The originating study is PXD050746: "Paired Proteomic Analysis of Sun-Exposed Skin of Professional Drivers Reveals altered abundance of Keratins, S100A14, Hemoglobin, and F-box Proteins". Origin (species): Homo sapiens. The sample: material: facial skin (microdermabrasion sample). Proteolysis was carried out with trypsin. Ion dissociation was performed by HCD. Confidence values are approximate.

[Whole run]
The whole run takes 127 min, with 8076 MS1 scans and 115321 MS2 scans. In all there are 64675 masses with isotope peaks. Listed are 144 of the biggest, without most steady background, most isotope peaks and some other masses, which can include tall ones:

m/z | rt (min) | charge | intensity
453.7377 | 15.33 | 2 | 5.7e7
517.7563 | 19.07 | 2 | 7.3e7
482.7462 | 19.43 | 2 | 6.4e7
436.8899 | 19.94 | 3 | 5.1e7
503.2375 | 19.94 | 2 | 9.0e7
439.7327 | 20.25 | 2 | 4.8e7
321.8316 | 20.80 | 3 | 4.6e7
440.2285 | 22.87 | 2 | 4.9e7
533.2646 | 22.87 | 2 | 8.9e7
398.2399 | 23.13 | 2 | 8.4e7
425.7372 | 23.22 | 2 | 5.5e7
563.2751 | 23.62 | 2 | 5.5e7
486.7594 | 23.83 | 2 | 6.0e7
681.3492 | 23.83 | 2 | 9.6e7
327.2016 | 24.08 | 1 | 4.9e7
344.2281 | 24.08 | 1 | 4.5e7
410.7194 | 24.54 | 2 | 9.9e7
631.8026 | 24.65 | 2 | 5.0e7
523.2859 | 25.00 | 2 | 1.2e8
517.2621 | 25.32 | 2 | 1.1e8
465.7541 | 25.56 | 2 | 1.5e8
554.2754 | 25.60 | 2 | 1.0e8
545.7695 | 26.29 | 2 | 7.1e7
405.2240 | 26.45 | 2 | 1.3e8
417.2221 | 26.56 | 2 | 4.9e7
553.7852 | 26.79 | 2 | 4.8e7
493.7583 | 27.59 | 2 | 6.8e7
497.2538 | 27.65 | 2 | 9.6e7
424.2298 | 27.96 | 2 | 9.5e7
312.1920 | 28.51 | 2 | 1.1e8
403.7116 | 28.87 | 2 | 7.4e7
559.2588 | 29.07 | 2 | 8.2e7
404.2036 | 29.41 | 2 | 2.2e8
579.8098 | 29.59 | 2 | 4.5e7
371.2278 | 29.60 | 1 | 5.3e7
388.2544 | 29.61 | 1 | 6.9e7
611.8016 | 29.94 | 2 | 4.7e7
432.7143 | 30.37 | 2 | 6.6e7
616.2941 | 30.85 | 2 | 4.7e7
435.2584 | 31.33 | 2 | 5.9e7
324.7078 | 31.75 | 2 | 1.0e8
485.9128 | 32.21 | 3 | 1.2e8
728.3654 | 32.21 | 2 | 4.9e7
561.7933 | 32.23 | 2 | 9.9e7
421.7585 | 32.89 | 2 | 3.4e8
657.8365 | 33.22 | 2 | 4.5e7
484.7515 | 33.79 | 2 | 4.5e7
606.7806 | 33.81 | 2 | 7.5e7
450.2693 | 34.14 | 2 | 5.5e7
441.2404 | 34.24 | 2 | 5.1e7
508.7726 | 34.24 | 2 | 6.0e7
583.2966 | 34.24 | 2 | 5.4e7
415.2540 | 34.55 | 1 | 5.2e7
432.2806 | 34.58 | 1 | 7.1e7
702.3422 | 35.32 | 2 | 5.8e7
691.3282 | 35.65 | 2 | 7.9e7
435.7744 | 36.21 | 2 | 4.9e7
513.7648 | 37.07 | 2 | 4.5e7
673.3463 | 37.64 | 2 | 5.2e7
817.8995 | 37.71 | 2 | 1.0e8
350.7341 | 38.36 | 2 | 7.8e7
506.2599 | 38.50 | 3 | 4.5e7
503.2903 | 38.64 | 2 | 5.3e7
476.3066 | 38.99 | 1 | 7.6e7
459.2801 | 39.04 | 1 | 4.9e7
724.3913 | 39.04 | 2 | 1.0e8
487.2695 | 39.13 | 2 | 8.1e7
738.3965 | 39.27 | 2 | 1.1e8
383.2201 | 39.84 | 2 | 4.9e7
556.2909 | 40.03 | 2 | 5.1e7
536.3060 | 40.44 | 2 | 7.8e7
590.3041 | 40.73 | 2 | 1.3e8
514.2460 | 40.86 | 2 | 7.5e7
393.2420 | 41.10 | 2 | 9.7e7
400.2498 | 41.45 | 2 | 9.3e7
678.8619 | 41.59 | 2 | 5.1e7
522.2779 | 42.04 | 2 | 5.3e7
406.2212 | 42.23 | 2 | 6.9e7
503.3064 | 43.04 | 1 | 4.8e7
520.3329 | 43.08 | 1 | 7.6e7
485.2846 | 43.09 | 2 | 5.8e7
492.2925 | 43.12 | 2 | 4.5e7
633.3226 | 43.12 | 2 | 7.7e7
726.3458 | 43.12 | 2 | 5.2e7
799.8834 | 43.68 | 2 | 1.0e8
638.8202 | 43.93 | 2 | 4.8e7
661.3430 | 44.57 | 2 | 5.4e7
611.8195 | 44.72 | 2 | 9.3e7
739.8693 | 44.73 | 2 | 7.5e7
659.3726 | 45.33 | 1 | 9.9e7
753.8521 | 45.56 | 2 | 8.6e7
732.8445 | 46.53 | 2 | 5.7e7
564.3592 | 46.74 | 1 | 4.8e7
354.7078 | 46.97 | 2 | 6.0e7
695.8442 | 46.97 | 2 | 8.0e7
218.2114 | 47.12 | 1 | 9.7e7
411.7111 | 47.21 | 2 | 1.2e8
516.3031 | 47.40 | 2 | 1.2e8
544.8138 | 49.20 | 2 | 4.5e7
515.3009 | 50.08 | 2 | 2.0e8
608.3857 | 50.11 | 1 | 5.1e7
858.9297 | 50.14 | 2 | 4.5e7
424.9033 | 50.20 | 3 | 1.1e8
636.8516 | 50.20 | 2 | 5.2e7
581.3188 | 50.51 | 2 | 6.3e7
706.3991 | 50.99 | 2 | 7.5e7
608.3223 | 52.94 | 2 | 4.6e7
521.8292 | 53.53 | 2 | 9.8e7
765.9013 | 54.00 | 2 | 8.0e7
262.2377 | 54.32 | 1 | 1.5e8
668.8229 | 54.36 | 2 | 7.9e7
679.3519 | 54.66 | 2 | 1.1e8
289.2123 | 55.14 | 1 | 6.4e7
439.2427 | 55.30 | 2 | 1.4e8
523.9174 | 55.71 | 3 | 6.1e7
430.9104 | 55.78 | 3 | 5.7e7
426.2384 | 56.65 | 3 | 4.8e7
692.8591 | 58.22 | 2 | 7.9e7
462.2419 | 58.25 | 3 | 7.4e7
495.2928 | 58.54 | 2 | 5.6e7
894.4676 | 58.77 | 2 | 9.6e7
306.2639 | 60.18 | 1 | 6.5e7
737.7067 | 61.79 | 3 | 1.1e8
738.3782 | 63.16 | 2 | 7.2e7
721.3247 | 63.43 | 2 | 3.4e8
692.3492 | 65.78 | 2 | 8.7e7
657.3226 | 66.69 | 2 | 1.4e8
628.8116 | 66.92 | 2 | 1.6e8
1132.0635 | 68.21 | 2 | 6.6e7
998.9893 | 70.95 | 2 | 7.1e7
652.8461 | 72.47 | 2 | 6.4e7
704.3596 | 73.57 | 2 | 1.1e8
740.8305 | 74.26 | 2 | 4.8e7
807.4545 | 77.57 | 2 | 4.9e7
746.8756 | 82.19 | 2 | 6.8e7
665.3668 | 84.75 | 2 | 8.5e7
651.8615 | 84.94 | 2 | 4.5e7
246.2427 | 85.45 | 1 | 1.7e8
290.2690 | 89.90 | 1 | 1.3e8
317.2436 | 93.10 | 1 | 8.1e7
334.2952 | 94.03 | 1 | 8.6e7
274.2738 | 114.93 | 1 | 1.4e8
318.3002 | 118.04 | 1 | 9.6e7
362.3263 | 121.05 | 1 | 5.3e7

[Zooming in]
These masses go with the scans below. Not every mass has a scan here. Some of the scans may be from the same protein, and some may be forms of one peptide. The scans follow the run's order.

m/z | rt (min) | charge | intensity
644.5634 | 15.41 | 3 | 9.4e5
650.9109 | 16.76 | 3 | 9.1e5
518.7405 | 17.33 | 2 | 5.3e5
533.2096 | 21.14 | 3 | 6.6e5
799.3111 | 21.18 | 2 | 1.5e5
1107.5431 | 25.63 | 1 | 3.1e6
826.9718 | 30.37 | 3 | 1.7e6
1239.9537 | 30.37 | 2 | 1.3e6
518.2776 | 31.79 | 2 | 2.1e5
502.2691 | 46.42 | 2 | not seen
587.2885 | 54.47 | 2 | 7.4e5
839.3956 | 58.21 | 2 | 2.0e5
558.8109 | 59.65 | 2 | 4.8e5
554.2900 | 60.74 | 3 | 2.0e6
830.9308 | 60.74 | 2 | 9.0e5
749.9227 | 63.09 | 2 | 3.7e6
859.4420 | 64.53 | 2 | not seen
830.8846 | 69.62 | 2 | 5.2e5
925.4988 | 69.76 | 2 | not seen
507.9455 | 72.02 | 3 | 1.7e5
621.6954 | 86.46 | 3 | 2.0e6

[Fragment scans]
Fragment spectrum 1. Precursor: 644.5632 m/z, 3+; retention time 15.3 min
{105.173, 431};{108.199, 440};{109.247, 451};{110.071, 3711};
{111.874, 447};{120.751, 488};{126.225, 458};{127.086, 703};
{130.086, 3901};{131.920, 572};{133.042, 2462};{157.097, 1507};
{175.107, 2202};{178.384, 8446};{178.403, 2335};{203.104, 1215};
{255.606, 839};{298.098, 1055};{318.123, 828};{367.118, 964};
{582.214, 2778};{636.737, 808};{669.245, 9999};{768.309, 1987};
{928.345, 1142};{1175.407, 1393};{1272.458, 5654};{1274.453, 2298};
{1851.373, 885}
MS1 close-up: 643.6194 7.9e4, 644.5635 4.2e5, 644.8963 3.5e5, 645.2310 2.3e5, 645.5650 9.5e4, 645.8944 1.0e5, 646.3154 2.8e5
Peak identities: y4 (582.214), y5 +S (669.245), y6 +V (768.309), y7 +C(cam) (928.345), y9 +SC(cam) (1175.407), y10 +P (1272.458), y10(2+) (636.737), b2 +TT (203.104), y2-NH3 (318.123), a2 (175.107), internal C(cam)H (298.098), imm H (110.071), imm C(cam) (133.042)
Sequences that fit:
- TTC(cam)C(cam)HPSC(cam)C(cam)VSSC(cam)C(cam)R | 0.99
From: Keratin-associated protein 4-4 (KRTAP4-4, Q9BYR3) (or a close relative)

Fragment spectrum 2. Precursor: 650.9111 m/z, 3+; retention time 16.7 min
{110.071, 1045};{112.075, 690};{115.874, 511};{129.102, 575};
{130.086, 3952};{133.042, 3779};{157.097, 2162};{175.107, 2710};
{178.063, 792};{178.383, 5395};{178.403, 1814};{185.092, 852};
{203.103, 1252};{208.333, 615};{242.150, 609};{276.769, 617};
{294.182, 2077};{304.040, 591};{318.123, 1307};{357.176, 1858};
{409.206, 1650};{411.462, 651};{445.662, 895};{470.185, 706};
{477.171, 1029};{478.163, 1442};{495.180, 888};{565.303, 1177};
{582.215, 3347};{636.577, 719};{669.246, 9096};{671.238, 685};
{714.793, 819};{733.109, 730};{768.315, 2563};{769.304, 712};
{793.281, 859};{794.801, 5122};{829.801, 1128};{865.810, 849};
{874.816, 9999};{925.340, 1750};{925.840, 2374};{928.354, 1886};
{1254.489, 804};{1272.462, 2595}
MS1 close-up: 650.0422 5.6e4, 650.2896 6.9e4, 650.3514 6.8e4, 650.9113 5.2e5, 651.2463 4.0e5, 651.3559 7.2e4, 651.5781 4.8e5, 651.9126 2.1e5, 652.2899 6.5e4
Peak identities: y3 +C(cam)C(cam)R (495.180), y4 +S (582.215), y5 +S (669.246), y6 +V (768.315), y7 +C(cam) (928.354), y10 +PSC(cam) (1272.462), y12(2+) +C(cam)R (794.801), y13(2+) +C(cam) (874.816), y14(2+) +T (925.340), b2 +TT (203.103), y2-NH3 (318.123), y3-H2O (477.171), y13-H2O(2+) (865.810), b2-H2O (185.092), a2 (175.107), imm C(cam) (133.042), y14(2+) 13C (925.840)
Sequences that fit:
- TTC(cam)C(cam)RPSC(cam)C(cam)VSSC(cam)C(cam)R | 0.99
From: Keratin-associated protein 4-4 (KRTAP4-4, Q9BYR3) (or a close relative)

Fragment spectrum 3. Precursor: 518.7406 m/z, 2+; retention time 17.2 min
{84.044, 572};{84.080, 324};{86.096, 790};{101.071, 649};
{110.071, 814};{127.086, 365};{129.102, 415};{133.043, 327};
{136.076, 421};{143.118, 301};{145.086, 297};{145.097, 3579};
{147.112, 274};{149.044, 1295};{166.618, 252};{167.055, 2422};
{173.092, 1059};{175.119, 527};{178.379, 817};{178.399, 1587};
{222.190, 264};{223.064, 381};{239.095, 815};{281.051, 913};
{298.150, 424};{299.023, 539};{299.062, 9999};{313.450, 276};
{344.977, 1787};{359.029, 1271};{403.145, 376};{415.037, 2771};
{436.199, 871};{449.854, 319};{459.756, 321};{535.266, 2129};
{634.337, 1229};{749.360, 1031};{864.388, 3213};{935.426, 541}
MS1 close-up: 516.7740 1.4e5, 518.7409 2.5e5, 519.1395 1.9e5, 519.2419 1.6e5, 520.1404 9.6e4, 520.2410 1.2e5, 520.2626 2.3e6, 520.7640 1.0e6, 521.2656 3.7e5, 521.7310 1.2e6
Peak identities: y1 +R (175.119), y3 +C(cam)T (436.199), y4 +V (535.266), y5 +V (634.337), y6 +D (749.360), y7 +D (864.388), y8 +A (935.426), b2 +TA (173.092), b4 +DD (403.145), a2 (145.097), imm C(cam) (133.043)
Sequences that fit:
- TADDVVC(cam)TR | 0.99
From: Cellular retinoic acid-binding protein 2 (CRABP2, P29373)

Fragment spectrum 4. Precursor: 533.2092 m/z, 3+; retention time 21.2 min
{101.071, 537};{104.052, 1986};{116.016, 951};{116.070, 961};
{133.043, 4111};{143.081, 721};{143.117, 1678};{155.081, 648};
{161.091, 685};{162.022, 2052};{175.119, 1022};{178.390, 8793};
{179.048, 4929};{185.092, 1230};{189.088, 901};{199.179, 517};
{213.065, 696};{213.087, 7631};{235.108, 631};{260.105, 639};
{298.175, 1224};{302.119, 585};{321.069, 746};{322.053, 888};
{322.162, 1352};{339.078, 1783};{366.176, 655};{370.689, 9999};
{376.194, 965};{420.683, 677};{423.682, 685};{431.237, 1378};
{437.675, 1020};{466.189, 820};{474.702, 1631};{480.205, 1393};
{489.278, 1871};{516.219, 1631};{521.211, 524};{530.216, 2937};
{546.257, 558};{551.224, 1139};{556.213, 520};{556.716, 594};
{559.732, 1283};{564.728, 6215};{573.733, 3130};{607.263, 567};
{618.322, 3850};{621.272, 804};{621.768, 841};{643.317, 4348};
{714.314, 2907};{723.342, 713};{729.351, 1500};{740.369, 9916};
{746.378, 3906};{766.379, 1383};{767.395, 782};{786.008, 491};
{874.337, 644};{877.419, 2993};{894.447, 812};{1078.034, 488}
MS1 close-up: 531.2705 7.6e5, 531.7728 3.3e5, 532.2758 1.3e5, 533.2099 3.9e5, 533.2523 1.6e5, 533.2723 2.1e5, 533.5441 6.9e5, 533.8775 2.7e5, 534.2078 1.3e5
Peak identities: y1 +C(cam) (179.048), y2 +C(cam) (339.078), b3 +C(cam)YR (480.205), b5 +PH (714.314), b6 +C(cam) (874.337), b6(2+) (437.675), b7(2+) +G (466.189), b8(2+) +Q (530.216), b9(2+) +S (573.733), y2-H2O (321.069), b8-H2O(2+) (521.211), b9-H2O(2+) (564.728), b10-H2O(2+) (621.272), b10-NH3(2+) (621.768), a1 (133.043), imm Q (101.071)
Sequences that fit:
- C(cam)YRPHC(cam)GQSLC(cam)C(cam) | 0.99
From: Keratin-associated protein 4-4 (KRTAP4-4, Q9BYR3) (or a close relative)
Apparently also in the isolation window: STMQELNSR/2 at m/z 533.25, with y1 (175.119), b2 (189.088), y3 (376.194), y4 (489.278), y5 (618.322), y6 (746.378), y7 (877.419)

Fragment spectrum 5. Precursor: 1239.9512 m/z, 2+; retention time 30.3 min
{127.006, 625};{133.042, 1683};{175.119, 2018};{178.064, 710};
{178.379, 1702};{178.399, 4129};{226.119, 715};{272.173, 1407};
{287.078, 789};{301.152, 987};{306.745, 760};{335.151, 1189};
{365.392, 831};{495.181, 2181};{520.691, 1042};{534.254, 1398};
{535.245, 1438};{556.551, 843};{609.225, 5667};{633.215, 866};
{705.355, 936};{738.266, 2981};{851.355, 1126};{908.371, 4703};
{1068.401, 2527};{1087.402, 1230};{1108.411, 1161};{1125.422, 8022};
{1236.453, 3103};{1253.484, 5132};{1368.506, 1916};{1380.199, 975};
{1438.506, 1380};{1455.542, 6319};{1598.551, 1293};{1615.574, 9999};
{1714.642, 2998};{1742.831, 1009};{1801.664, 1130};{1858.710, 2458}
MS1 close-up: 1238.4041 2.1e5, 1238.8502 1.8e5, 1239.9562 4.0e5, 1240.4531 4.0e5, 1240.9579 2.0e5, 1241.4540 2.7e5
Peak identities: y1 +R (175.119), y2 +C(cam) (335.151), y3 +C(cam) (495.181), y4 +N (609.225), y5 +E (738.266), y6 +L (851.355), y7 +G (908.371), y8 +C(cam) (1068.401), y9 +G (1125.422), y10 +Q (1253.484), y11 +D (1368.506), y12 +S (1455.542), y13 +C(cam) (1615.574), y14 +V (1714.642), y15 +S (1801.664), y16 +G (1858.710), b3 +VNS (301.152), y9-NH3 (1108.411), y10-NH3 (1236.453), y12-NH3 (1438.506), y13-NH3 (1598.551), imm C(cam) (133.042)
Sequences that fit:
- VNSC(cam)C(cam)GSVC(cam)SDQGC(cam)GLENC(cam)C(cam)R | 0.99
From: Keratin-associated protein 4-4 (KRTAP4-4, Q9BYR3) (or a close relative)

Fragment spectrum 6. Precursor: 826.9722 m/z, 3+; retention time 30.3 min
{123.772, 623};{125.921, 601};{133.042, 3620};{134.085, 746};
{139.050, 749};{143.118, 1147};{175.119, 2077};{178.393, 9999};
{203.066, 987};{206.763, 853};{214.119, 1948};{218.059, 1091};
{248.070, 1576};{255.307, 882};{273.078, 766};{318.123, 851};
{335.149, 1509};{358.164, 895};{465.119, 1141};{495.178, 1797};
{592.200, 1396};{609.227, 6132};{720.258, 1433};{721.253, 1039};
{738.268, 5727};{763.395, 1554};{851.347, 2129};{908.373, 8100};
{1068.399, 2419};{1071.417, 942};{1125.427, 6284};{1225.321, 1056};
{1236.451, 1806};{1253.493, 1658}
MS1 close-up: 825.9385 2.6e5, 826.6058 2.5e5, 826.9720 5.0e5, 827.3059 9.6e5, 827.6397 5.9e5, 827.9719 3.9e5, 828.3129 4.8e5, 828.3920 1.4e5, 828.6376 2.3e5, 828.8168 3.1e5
Same neutral mass as scan 5, at another charge and at about the same time. Recurring here: scan 5's y3, y4, y5, y6, y7, y8, y9 and y10.
Peak identities: y1 +R (175.119), y2 +C(cam) (335.149), y3 +C(cam) (495.178), y4 +N (609.227), y5 +E (738.268), y6 +L (851.347), y7 +G (908.373), y8 +C(cam) (1068.399), y9 +G (1125.427), y10 +Q (1253.493), b2 +VN (214.119), y2-NH3 (318.123), y4-NH3 (592.200), y5-H2O (720.258), y5-NH3 (721.253), y10-NH3 (1236.451), internal SD (203.066), internal C(cam)G (218.059), internal SC(cam) (248.070), internal SC(cam)C(cam)G (465.119), imm C(cam) (133.042)
Sequences that fit:
- VNSC(cam)C(cam)GSVC(cam)SDQGC(cam)GLENC(cam)C(cam)R | 0.99
From: Keratin-associated protein 4-4 (KRTAP4-4, Q9BYR3) (or a close relative)

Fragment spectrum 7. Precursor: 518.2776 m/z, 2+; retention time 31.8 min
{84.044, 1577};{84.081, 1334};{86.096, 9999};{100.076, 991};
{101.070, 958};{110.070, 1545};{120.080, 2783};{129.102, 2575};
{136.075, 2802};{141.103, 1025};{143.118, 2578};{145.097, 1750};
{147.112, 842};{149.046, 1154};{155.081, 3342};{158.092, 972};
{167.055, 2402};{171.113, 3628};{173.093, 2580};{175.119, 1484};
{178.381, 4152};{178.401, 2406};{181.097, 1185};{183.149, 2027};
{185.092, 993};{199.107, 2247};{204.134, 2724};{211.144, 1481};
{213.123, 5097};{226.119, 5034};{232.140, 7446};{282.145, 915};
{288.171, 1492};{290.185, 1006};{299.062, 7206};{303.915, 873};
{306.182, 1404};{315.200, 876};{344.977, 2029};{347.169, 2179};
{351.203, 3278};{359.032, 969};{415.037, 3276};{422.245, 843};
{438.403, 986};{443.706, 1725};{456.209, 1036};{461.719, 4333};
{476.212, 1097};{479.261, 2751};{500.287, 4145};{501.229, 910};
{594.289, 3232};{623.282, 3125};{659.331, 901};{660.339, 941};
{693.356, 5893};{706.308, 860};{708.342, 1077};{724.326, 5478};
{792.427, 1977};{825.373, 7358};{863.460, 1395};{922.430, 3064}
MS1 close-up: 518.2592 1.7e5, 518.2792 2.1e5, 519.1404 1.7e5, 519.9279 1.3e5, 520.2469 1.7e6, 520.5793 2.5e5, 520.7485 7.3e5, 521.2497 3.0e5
Peak identities: no ion series assigned
Sequences that fit: unknown

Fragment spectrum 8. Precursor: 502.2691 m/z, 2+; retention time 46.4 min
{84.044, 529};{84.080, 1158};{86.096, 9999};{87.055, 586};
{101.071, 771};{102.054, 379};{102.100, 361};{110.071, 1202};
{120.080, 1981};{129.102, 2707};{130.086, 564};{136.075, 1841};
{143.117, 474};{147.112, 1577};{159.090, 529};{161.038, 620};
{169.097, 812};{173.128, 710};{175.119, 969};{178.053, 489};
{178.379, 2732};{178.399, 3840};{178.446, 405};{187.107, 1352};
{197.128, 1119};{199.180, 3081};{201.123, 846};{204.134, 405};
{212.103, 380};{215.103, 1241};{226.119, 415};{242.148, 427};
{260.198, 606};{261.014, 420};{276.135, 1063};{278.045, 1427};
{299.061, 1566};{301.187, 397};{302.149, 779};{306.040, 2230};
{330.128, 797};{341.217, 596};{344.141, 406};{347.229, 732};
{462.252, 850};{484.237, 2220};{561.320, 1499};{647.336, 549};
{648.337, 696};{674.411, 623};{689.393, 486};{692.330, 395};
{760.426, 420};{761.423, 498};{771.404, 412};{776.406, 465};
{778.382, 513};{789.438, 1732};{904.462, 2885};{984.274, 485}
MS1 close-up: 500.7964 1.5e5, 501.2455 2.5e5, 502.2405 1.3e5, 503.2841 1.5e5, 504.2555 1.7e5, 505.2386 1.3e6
Peak identities: y1 +K (147.112), y2 +L (260.198), y3 +S (347.229), y4 +D (462.252), y5 +V (561.320), y6 +L (674.411), y7 +D (789.438), y8 +D (904.462), b2 +VD (215.103), b3 +D (330.128), y1-H2O (129.102), y1-NH3 (130.086), a2 (187.107), imm K-NH3 (84.080), imm L/I (86.096)
Sequences that fit:
- VDDLVDSLK | 0.99
From: Reticulon-4 (RTN4, Q9NQC3)

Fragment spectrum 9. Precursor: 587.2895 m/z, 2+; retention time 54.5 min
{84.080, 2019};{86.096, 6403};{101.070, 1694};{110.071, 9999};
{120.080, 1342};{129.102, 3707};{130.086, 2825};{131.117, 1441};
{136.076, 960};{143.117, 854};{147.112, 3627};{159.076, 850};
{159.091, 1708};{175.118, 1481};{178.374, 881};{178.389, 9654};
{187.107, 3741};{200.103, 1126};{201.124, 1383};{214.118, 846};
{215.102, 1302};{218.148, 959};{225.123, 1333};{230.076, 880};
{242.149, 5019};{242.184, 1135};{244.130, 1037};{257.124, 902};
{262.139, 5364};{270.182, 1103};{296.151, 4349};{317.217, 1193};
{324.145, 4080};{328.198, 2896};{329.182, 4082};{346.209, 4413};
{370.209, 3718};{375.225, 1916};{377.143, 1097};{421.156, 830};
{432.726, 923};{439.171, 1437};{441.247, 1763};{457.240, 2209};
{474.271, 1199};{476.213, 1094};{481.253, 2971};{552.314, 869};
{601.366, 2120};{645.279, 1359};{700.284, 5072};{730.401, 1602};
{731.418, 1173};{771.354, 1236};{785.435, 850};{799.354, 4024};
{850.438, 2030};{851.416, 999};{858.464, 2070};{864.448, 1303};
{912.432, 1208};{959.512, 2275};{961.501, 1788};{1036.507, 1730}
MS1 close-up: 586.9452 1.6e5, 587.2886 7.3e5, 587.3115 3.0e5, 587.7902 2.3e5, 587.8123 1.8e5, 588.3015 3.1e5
Peak identities: y1 +K (147.112), y2 +D (262.139), y3 +I (375.225), y7 (850.438), y8 +W (1036.507), b2 +HW (324.145), b3 +D (439.171), b5 +FN (700.284), b6 +V (799.354), b7 +I (912.432), y1-H2O (129.102), y1-NH3 (130.086), y2-H2O (244.130), b3-H2O (421.156), a2 (296.151), a6 (771.354), internal DFN (377.143), internal FNVI (474.271), internal DFNV (476.213), imm K-NH3 (84.080), imm L/I (86.096), imm H (110.071), imm F (120.080), imm W (159.091)
Sequences that fit:
- HWDFNVIDK | 0.99
From: Phospholipase B-like 1 (PLBD1, Q6P4A8)

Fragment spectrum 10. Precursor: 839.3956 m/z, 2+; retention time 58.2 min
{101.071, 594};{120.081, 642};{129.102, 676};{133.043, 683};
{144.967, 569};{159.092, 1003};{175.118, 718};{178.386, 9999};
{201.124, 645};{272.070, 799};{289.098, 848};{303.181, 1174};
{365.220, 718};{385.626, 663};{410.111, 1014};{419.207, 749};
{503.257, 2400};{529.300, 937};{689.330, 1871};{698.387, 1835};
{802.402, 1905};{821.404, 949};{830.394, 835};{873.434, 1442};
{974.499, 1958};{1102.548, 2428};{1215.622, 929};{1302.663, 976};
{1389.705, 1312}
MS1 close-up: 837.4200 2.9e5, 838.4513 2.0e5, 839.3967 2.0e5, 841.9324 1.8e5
Peak identities: y1 +R (175.118), y2 +Q (303.181), y4 +AE (503.257), y6 +AD (689.330), y7 +I (802.402), y8 +A (873.434), y9 +T (974.499), y10 +Q (1102.548), y11 +L (1215.622), y12 +S (1302.663), y13 +S (1389.705), b2 +QC(cam) (289.098), b2-NH3 (272.070), a1 (101.071), prec-H2O(2+) (830.394), internal SL (201.124), imm C(cam) (133.043)
Sequences that fit:
- QC(cam)SSLQTAIADAEQR | 0.99
From: Keratin, type II cytoskeletal 75 (KRT75, O95678) (or a close relative)

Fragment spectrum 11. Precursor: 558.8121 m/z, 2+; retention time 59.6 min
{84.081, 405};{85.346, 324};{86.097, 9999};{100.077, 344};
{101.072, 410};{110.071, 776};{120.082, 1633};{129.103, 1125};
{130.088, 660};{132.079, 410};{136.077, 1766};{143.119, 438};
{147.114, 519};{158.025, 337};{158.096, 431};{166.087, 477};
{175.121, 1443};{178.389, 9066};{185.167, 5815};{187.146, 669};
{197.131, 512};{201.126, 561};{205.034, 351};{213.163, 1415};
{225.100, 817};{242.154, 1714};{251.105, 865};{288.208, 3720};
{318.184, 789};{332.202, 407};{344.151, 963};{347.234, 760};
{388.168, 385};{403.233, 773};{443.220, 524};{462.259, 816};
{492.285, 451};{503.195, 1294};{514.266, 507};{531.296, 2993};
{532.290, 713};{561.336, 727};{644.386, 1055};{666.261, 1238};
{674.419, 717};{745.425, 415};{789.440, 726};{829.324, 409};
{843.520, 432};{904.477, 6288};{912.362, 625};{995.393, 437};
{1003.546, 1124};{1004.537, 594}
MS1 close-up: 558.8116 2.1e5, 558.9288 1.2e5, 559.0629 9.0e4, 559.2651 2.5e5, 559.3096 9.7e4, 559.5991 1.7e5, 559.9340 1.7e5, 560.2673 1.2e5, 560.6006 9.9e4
Against scan 8, the neutral mass is about 113.09 Da heavier. Recurring here: scan 8's y1, y3, y4, y6, y7 and y8. Moved by the same mass: that scan's b3 to 443.220 (b4 here).
Peak identities: y1 +K (147.114), y3 +SL (347.234), y4 +D (462.259), y5 +V (561.336), y6 +L (674.419), y7 +D (789.440), y8 +D (904.477), y9 +V (1003.546), b2 +LV (213.163), b4 +DD (443.220), y1-H2O (129.103), y1-NH3 (130.088), a2 (185.167), internal SL (201.126), internal DDL (344.151), imm K-NH3 (84.081), imm L/I (86.097)
Sequences that fit:
- LVDDLVDSLK | 0.99
From: Reticulon-4 (RTN4, Q9NQC3)

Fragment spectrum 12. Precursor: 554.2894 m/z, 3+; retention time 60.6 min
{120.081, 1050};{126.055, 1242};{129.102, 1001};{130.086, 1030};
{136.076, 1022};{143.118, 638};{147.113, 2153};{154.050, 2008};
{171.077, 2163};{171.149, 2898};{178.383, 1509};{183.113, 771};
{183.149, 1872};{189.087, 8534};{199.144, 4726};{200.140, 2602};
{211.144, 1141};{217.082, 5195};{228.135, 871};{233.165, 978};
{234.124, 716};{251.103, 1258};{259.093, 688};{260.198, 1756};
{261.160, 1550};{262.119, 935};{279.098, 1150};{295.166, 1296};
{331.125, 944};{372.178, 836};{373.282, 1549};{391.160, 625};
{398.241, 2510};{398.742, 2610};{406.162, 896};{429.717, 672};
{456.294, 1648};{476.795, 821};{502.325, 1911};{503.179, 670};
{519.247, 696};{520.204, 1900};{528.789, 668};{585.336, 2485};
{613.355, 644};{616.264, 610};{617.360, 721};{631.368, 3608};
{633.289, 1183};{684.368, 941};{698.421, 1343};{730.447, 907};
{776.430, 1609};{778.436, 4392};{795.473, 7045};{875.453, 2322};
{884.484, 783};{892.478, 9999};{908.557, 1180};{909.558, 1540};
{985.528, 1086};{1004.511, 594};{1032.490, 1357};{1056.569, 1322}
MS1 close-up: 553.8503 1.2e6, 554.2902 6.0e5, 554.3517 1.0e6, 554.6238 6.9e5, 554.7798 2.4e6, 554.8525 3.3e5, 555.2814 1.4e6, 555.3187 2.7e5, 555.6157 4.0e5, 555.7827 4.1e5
Peak identities: y1 +K (147.113), y6 (684.368), y8 +SI (884.484), y9 +T (985.528), y10 +A (1056.569), y10(2+) (528.789), b2 +NL (228.135), y1-H2O (129.102), y1-NH3 (130.086), a2 (200.140), imm Y (136.076)
Sequences that fit:
- NLDYVATSIHEAVTK | 0.90
From: Aspartate aminotransferase, cytoplasmic (GOT1, P17174)
Apparently also in the isolation window: VVLPIEAPIR/2 at m/z 553.85, with b2 (199.144), y4 (456.294), y5 (585.336), y6 (698.421), y7 (795.473), y8 (908.557)

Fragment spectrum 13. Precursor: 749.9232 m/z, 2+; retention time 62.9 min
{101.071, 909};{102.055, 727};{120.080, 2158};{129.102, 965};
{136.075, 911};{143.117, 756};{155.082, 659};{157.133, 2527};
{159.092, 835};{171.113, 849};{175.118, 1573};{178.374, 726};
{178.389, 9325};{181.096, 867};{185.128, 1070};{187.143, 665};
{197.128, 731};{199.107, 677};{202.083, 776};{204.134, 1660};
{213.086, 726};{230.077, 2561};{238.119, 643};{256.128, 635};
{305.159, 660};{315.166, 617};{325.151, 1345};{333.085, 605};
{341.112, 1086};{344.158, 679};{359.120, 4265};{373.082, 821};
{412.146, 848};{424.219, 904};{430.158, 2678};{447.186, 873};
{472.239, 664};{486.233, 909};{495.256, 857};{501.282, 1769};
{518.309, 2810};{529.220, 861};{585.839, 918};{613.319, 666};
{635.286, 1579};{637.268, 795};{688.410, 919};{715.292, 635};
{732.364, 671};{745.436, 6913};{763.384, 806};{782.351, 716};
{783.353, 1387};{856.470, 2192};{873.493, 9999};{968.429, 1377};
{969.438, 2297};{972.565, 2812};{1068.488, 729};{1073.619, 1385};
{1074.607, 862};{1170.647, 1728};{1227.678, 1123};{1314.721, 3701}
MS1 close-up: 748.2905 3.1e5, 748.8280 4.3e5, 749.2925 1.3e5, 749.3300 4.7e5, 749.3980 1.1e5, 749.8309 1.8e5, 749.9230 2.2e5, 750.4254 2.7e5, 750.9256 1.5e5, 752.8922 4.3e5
Peak identities: y1 +R (175.118), y4 +PVF (518.309), y6 +GL (688.410), y7 +G (745.436), y8 +Q (873.493), y9 +V (972.565), y10 +T (1073.619), y11 +P (1170.647), y11(2+) (585.839), y12 +G (1227.678), y13 +S (1314.721), b2 +AI (185.128), y2-NH3 (305.159), y4-NH3 (501.282), y8-NH3 (856.470), a2 (157.133), internal GL-CO (143.117), internal GP (155.082), internal GL (171.113), internal PT-H2O (181.096), internal PV (197.128), internal PT (199.107), internal GPT-H2O (238.119), internal GPT (256.128), imm Q (101.071), imm F (120.080)
Sequences that fit:
- AISGPTVQGGLPVFR | 0.99
From: Phospholipase B-like 1 (PLBD1, Q6P4A8)

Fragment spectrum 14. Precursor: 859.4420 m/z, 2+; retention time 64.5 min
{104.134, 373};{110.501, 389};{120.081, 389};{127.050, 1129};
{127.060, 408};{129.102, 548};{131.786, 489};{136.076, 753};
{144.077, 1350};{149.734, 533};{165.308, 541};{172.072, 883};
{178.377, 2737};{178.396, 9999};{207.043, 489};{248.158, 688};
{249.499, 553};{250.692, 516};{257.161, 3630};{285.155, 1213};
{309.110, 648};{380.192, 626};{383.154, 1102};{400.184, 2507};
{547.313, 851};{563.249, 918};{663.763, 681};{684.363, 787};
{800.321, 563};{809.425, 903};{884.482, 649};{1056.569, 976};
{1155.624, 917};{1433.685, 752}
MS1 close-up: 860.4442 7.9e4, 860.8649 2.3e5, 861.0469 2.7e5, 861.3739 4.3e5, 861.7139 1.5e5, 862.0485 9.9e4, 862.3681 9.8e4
Against scan 12, this peptide measures about 57.02 Da heavier. The peaks in common include scan 12's y6, y8 and y10. Shifted by that mass: that scan's b2 to 285.155.
Peak identities: y2 +TK (248.158), y5 +EAV (547.313), y6 +H (684.363), y8 +SI (884.482), y10 +AT (1056.569), y11 +V (1155.624), b1 +(cam)-N (172.072), b2 +L (285.155), b3 +D (400.184), b4 +Y (563.249), y1-H2O (129.102), b3-NH3 (383.154), a1 (144.077), a2 (257.161), internal IHE (380.192), imm Y (136.076)
Sequences that fit:
- (cam)-NLDYVATSIHEAVTK | 0.85
From: Aspartate aminotransferase, cytoplasmic (GOT1, P17174)

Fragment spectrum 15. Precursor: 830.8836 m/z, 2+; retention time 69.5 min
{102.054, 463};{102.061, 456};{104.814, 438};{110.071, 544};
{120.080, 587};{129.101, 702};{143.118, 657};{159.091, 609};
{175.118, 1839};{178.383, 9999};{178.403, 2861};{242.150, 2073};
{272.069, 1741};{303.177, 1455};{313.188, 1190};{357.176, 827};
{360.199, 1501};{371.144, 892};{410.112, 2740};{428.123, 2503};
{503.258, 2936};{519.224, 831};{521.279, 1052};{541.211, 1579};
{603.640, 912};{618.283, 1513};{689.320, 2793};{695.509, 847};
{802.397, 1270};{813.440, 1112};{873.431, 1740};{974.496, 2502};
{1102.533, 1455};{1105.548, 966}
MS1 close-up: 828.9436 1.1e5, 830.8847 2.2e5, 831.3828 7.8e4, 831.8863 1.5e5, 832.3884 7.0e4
Relative to scan 10, this peptide measures about 17.02 Da lighter. Shared peaks include that scan's y1, y2, y4, y6, y7, y8, y9 and y10. Shifted by that mass: that scan's b2 to 272.069.
Peak identities: y1 +R (175.118), y2 +Q (303.177), y4 +AE (503.258), y5 +D (618.283), y6 +A (689.320), y7 +I (802.397), y8 +A (873.431), y9 +T (974.496), y10 +Q (1102.533), b2 +(pyro)-QC(cam) (272.069), b4-H2O (428.123), b5-H2O (541.211), internal LQ (242.150), imm E (102.054)
Sequences that fit:
- (pyro)-QC(cam)SSLQTAIADAEQR | 0.99
From: Keratin, type II cytoskeletal 75 (KRT75, O95678) (or a close relative)

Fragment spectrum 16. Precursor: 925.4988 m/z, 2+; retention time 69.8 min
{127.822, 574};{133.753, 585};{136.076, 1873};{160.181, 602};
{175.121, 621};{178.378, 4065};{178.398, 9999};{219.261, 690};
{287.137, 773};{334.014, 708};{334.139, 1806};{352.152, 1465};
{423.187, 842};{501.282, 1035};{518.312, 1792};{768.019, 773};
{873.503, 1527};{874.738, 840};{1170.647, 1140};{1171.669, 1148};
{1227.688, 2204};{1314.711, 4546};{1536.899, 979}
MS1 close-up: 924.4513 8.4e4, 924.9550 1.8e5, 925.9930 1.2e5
Against scan 13, this peptide measures about 351.15 Da heavier. Recurring here: that scan's y1, y4, y8, y11, y12 and y13.
Peak identities: y1 +R (175.121), y4 +PVF (518.312), y8 (873.503), y11 +PTV (1170.647), y12 +G (1227.688), y13 +S (1314.711), b3 +TSY (352.152), b4 +A (423.187), y4-NH3 (501.282), b3-H2O (334.139), imm Y (136.076)
Sequences that fit:
- TSYAISGPTVQGGLPVFR | 0.90
From: Phospholipase B-like 1 (PLBD1, Q6P4A8)

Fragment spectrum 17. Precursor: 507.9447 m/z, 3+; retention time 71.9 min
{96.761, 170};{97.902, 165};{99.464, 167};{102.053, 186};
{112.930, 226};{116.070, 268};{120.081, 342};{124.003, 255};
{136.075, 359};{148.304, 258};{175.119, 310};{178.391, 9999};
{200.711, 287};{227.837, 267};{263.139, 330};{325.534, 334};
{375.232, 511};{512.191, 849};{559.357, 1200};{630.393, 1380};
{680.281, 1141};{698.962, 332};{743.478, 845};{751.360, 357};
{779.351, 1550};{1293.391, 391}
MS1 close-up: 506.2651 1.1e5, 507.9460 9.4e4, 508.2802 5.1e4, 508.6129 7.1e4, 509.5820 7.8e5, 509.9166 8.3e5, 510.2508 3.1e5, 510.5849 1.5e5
Peak identities: y1 +R (175.119), y3 +IS (375.232), y5 +AI (559.357), y6 +A (630.393), y7 +I (743.478), b4 (512.191), b6 +PA (680.281), b7 +V (779.351), a7 (751.360)
Sequences that fit:
- HC(cam)VDPAVIAAIISR | 0.99
From: Lysozyme g-like protein 2 (LYG2, Q86SG7)

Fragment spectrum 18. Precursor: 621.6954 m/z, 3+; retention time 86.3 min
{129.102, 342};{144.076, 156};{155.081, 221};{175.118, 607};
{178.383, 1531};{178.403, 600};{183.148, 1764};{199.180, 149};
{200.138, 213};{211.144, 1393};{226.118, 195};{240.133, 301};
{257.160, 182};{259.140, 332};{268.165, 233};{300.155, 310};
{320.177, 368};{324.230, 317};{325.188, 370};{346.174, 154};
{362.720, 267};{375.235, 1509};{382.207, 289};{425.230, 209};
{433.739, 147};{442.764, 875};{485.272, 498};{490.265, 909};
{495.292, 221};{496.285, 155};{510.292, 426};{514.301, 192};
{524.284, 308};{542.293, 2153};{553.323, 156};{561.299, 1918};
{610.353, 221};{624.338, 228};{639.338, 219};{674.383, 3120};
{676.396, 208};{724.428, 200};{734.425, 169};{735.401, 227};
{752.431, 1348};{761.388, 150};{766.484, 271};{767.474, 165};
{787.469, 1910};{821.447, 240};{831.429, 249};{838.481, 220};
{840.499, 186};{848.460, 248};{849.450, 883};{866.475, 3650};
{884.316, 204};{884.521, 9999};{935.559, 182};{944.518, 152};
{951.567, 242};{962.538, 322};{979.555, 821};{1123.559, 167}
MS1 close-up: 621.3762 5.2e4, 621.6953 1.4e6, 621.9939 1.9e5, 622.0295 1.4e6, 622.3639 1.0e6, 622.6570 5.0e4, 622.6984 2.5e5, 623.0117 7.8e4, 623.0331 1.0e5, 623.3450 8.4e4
Peak identities: y1 +R (175.118), y3 +VT (375.235), y4 +D (490.265), y5 +A (561.299), y6 +L (674.383), y7 +L (787.469), y8 +P (884.521), y8(2+) (442.764), b5 (485.272), b6 +G (542.293), b7(2+) +P (320.177), b8 +L (752.431), b9 +N (866.475), b9(2+) (433.739), b10 +I (979.555), y2-NH3 (259.140), b2-H2O (240.133), b6-H2O (524.284), b8-H2O (734.425), b8-NH3 (735.401), b9-H2O (848.460), b9-NH3 (849.450), b9-NH3(2+) (425.230), b10-NH3 (962.538), a6 (514.301), a9 (838.481), a10 (951.567), internal GP (155.081), internal PL-CO (183.148), internal PL (211.144), internal LGP (268.165), internal LAD (300.155), internal IPL (324.230), internal PLN (325.188), internal GPLN (382.207), internal PLLAD (510.292)
Sequences that fit:
- KEGGLGPLNIPLLADVTR | 0.99
From: Peroxiredoxin-2 (PRDX2, P32119)

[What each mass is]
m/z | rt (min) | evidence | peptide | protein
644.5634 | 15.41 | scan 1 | TTC(cam)C(cam)HPSC(cam)C(cam)VSSC(cam)C(cam)R | KRTAP4-4 (or a close relative)
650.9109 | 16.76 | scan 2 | TTC(cam)C(cam)RPSC(cam)C(cam)VSSC(cam)C(cam)R | KRTAP4-4 (or a close relative)
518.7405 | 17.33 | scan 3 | TADDVVC(cam)TR | CRABP2
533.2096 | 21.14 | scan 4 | C(cam)YRPHC(cam)GQSLC(cam)C(cam) | KRTAP4-4 (or a close relative)
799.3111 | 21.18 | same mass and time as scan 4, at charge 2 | C(cam)YRPHC(cam)GQSLC(cam)C(cam) | KRTAP4-4 (or a close relative)
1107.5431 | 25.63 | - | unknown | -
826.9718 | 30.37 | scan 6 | VNSC(cam)C(cam)GSVC(cam)SDQGC(cam)GLENC(cam)C(cam)R | KRTAP4-4 (or a close relative)
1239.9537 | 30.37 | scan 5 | VNSC(cam)C(cam)GSVC(cam)SDQGC(cam)GLENC(cam)C(cam)R | KRTAP4-4 (or a close relative)
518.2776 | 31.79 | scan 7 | unknown | -
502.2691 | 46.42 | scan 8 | VDDLVDSLK | RTN4
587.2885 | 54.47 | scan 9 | HWDFNVIDK | PLBD1
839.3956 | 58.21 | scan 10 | QC(cam)SSLQTAIADAEQR | KRT75 (or a close relative)
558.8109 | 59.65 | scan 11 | LVDDLVDSLK | RTN4
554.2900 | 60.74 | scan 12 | NLDYVATSIHEAVTK | GOT1
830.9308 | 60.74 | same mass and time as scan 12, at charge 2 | NLDYVATSIHEAVTK | GOT1
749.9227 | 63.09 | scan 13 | AISGPTVQGGLPVFR | PLBD1
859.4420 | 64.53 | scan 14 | (cam)-NLDYVATSIHEAVTK | GOT1
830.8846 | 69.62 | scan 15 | (pyro)-QC(cam)SSLQTAIADAEQR | KRT75 (or a close relative)
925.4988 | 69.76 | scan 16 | TSYAISGPTVQGGLPVFR | PLBD1
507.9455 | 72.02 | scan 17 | HC(cam)VDPAVIAAIISR | LYG2
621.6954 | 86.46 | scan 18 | KEGGLGPLNIPLLADVTR | PRDX2

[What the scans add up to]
- Scans 1, 2, 4, 5 and 6: 4 peptides of Keratin-associated protein 4-4 (KRTAP4-4, Q9BYR3). These scans cover residues 2-22, 33-47, 58-72 and 155-166 of its 166 residues. 3 of the peptides could also come from a close relative.
- Scans 8 and 11: 2 peptides of Reticulon-4 (RTN4, Q9NQC3). These scans cover residues 1111-1120 of its 1192 residues.
- Scans 9, 13 and 16: 3 peptides of Phospholipase B-like 1 (PLBD1, Q6P4A8). These scans cover residues 260-268 and 504-521 of its 553 residues.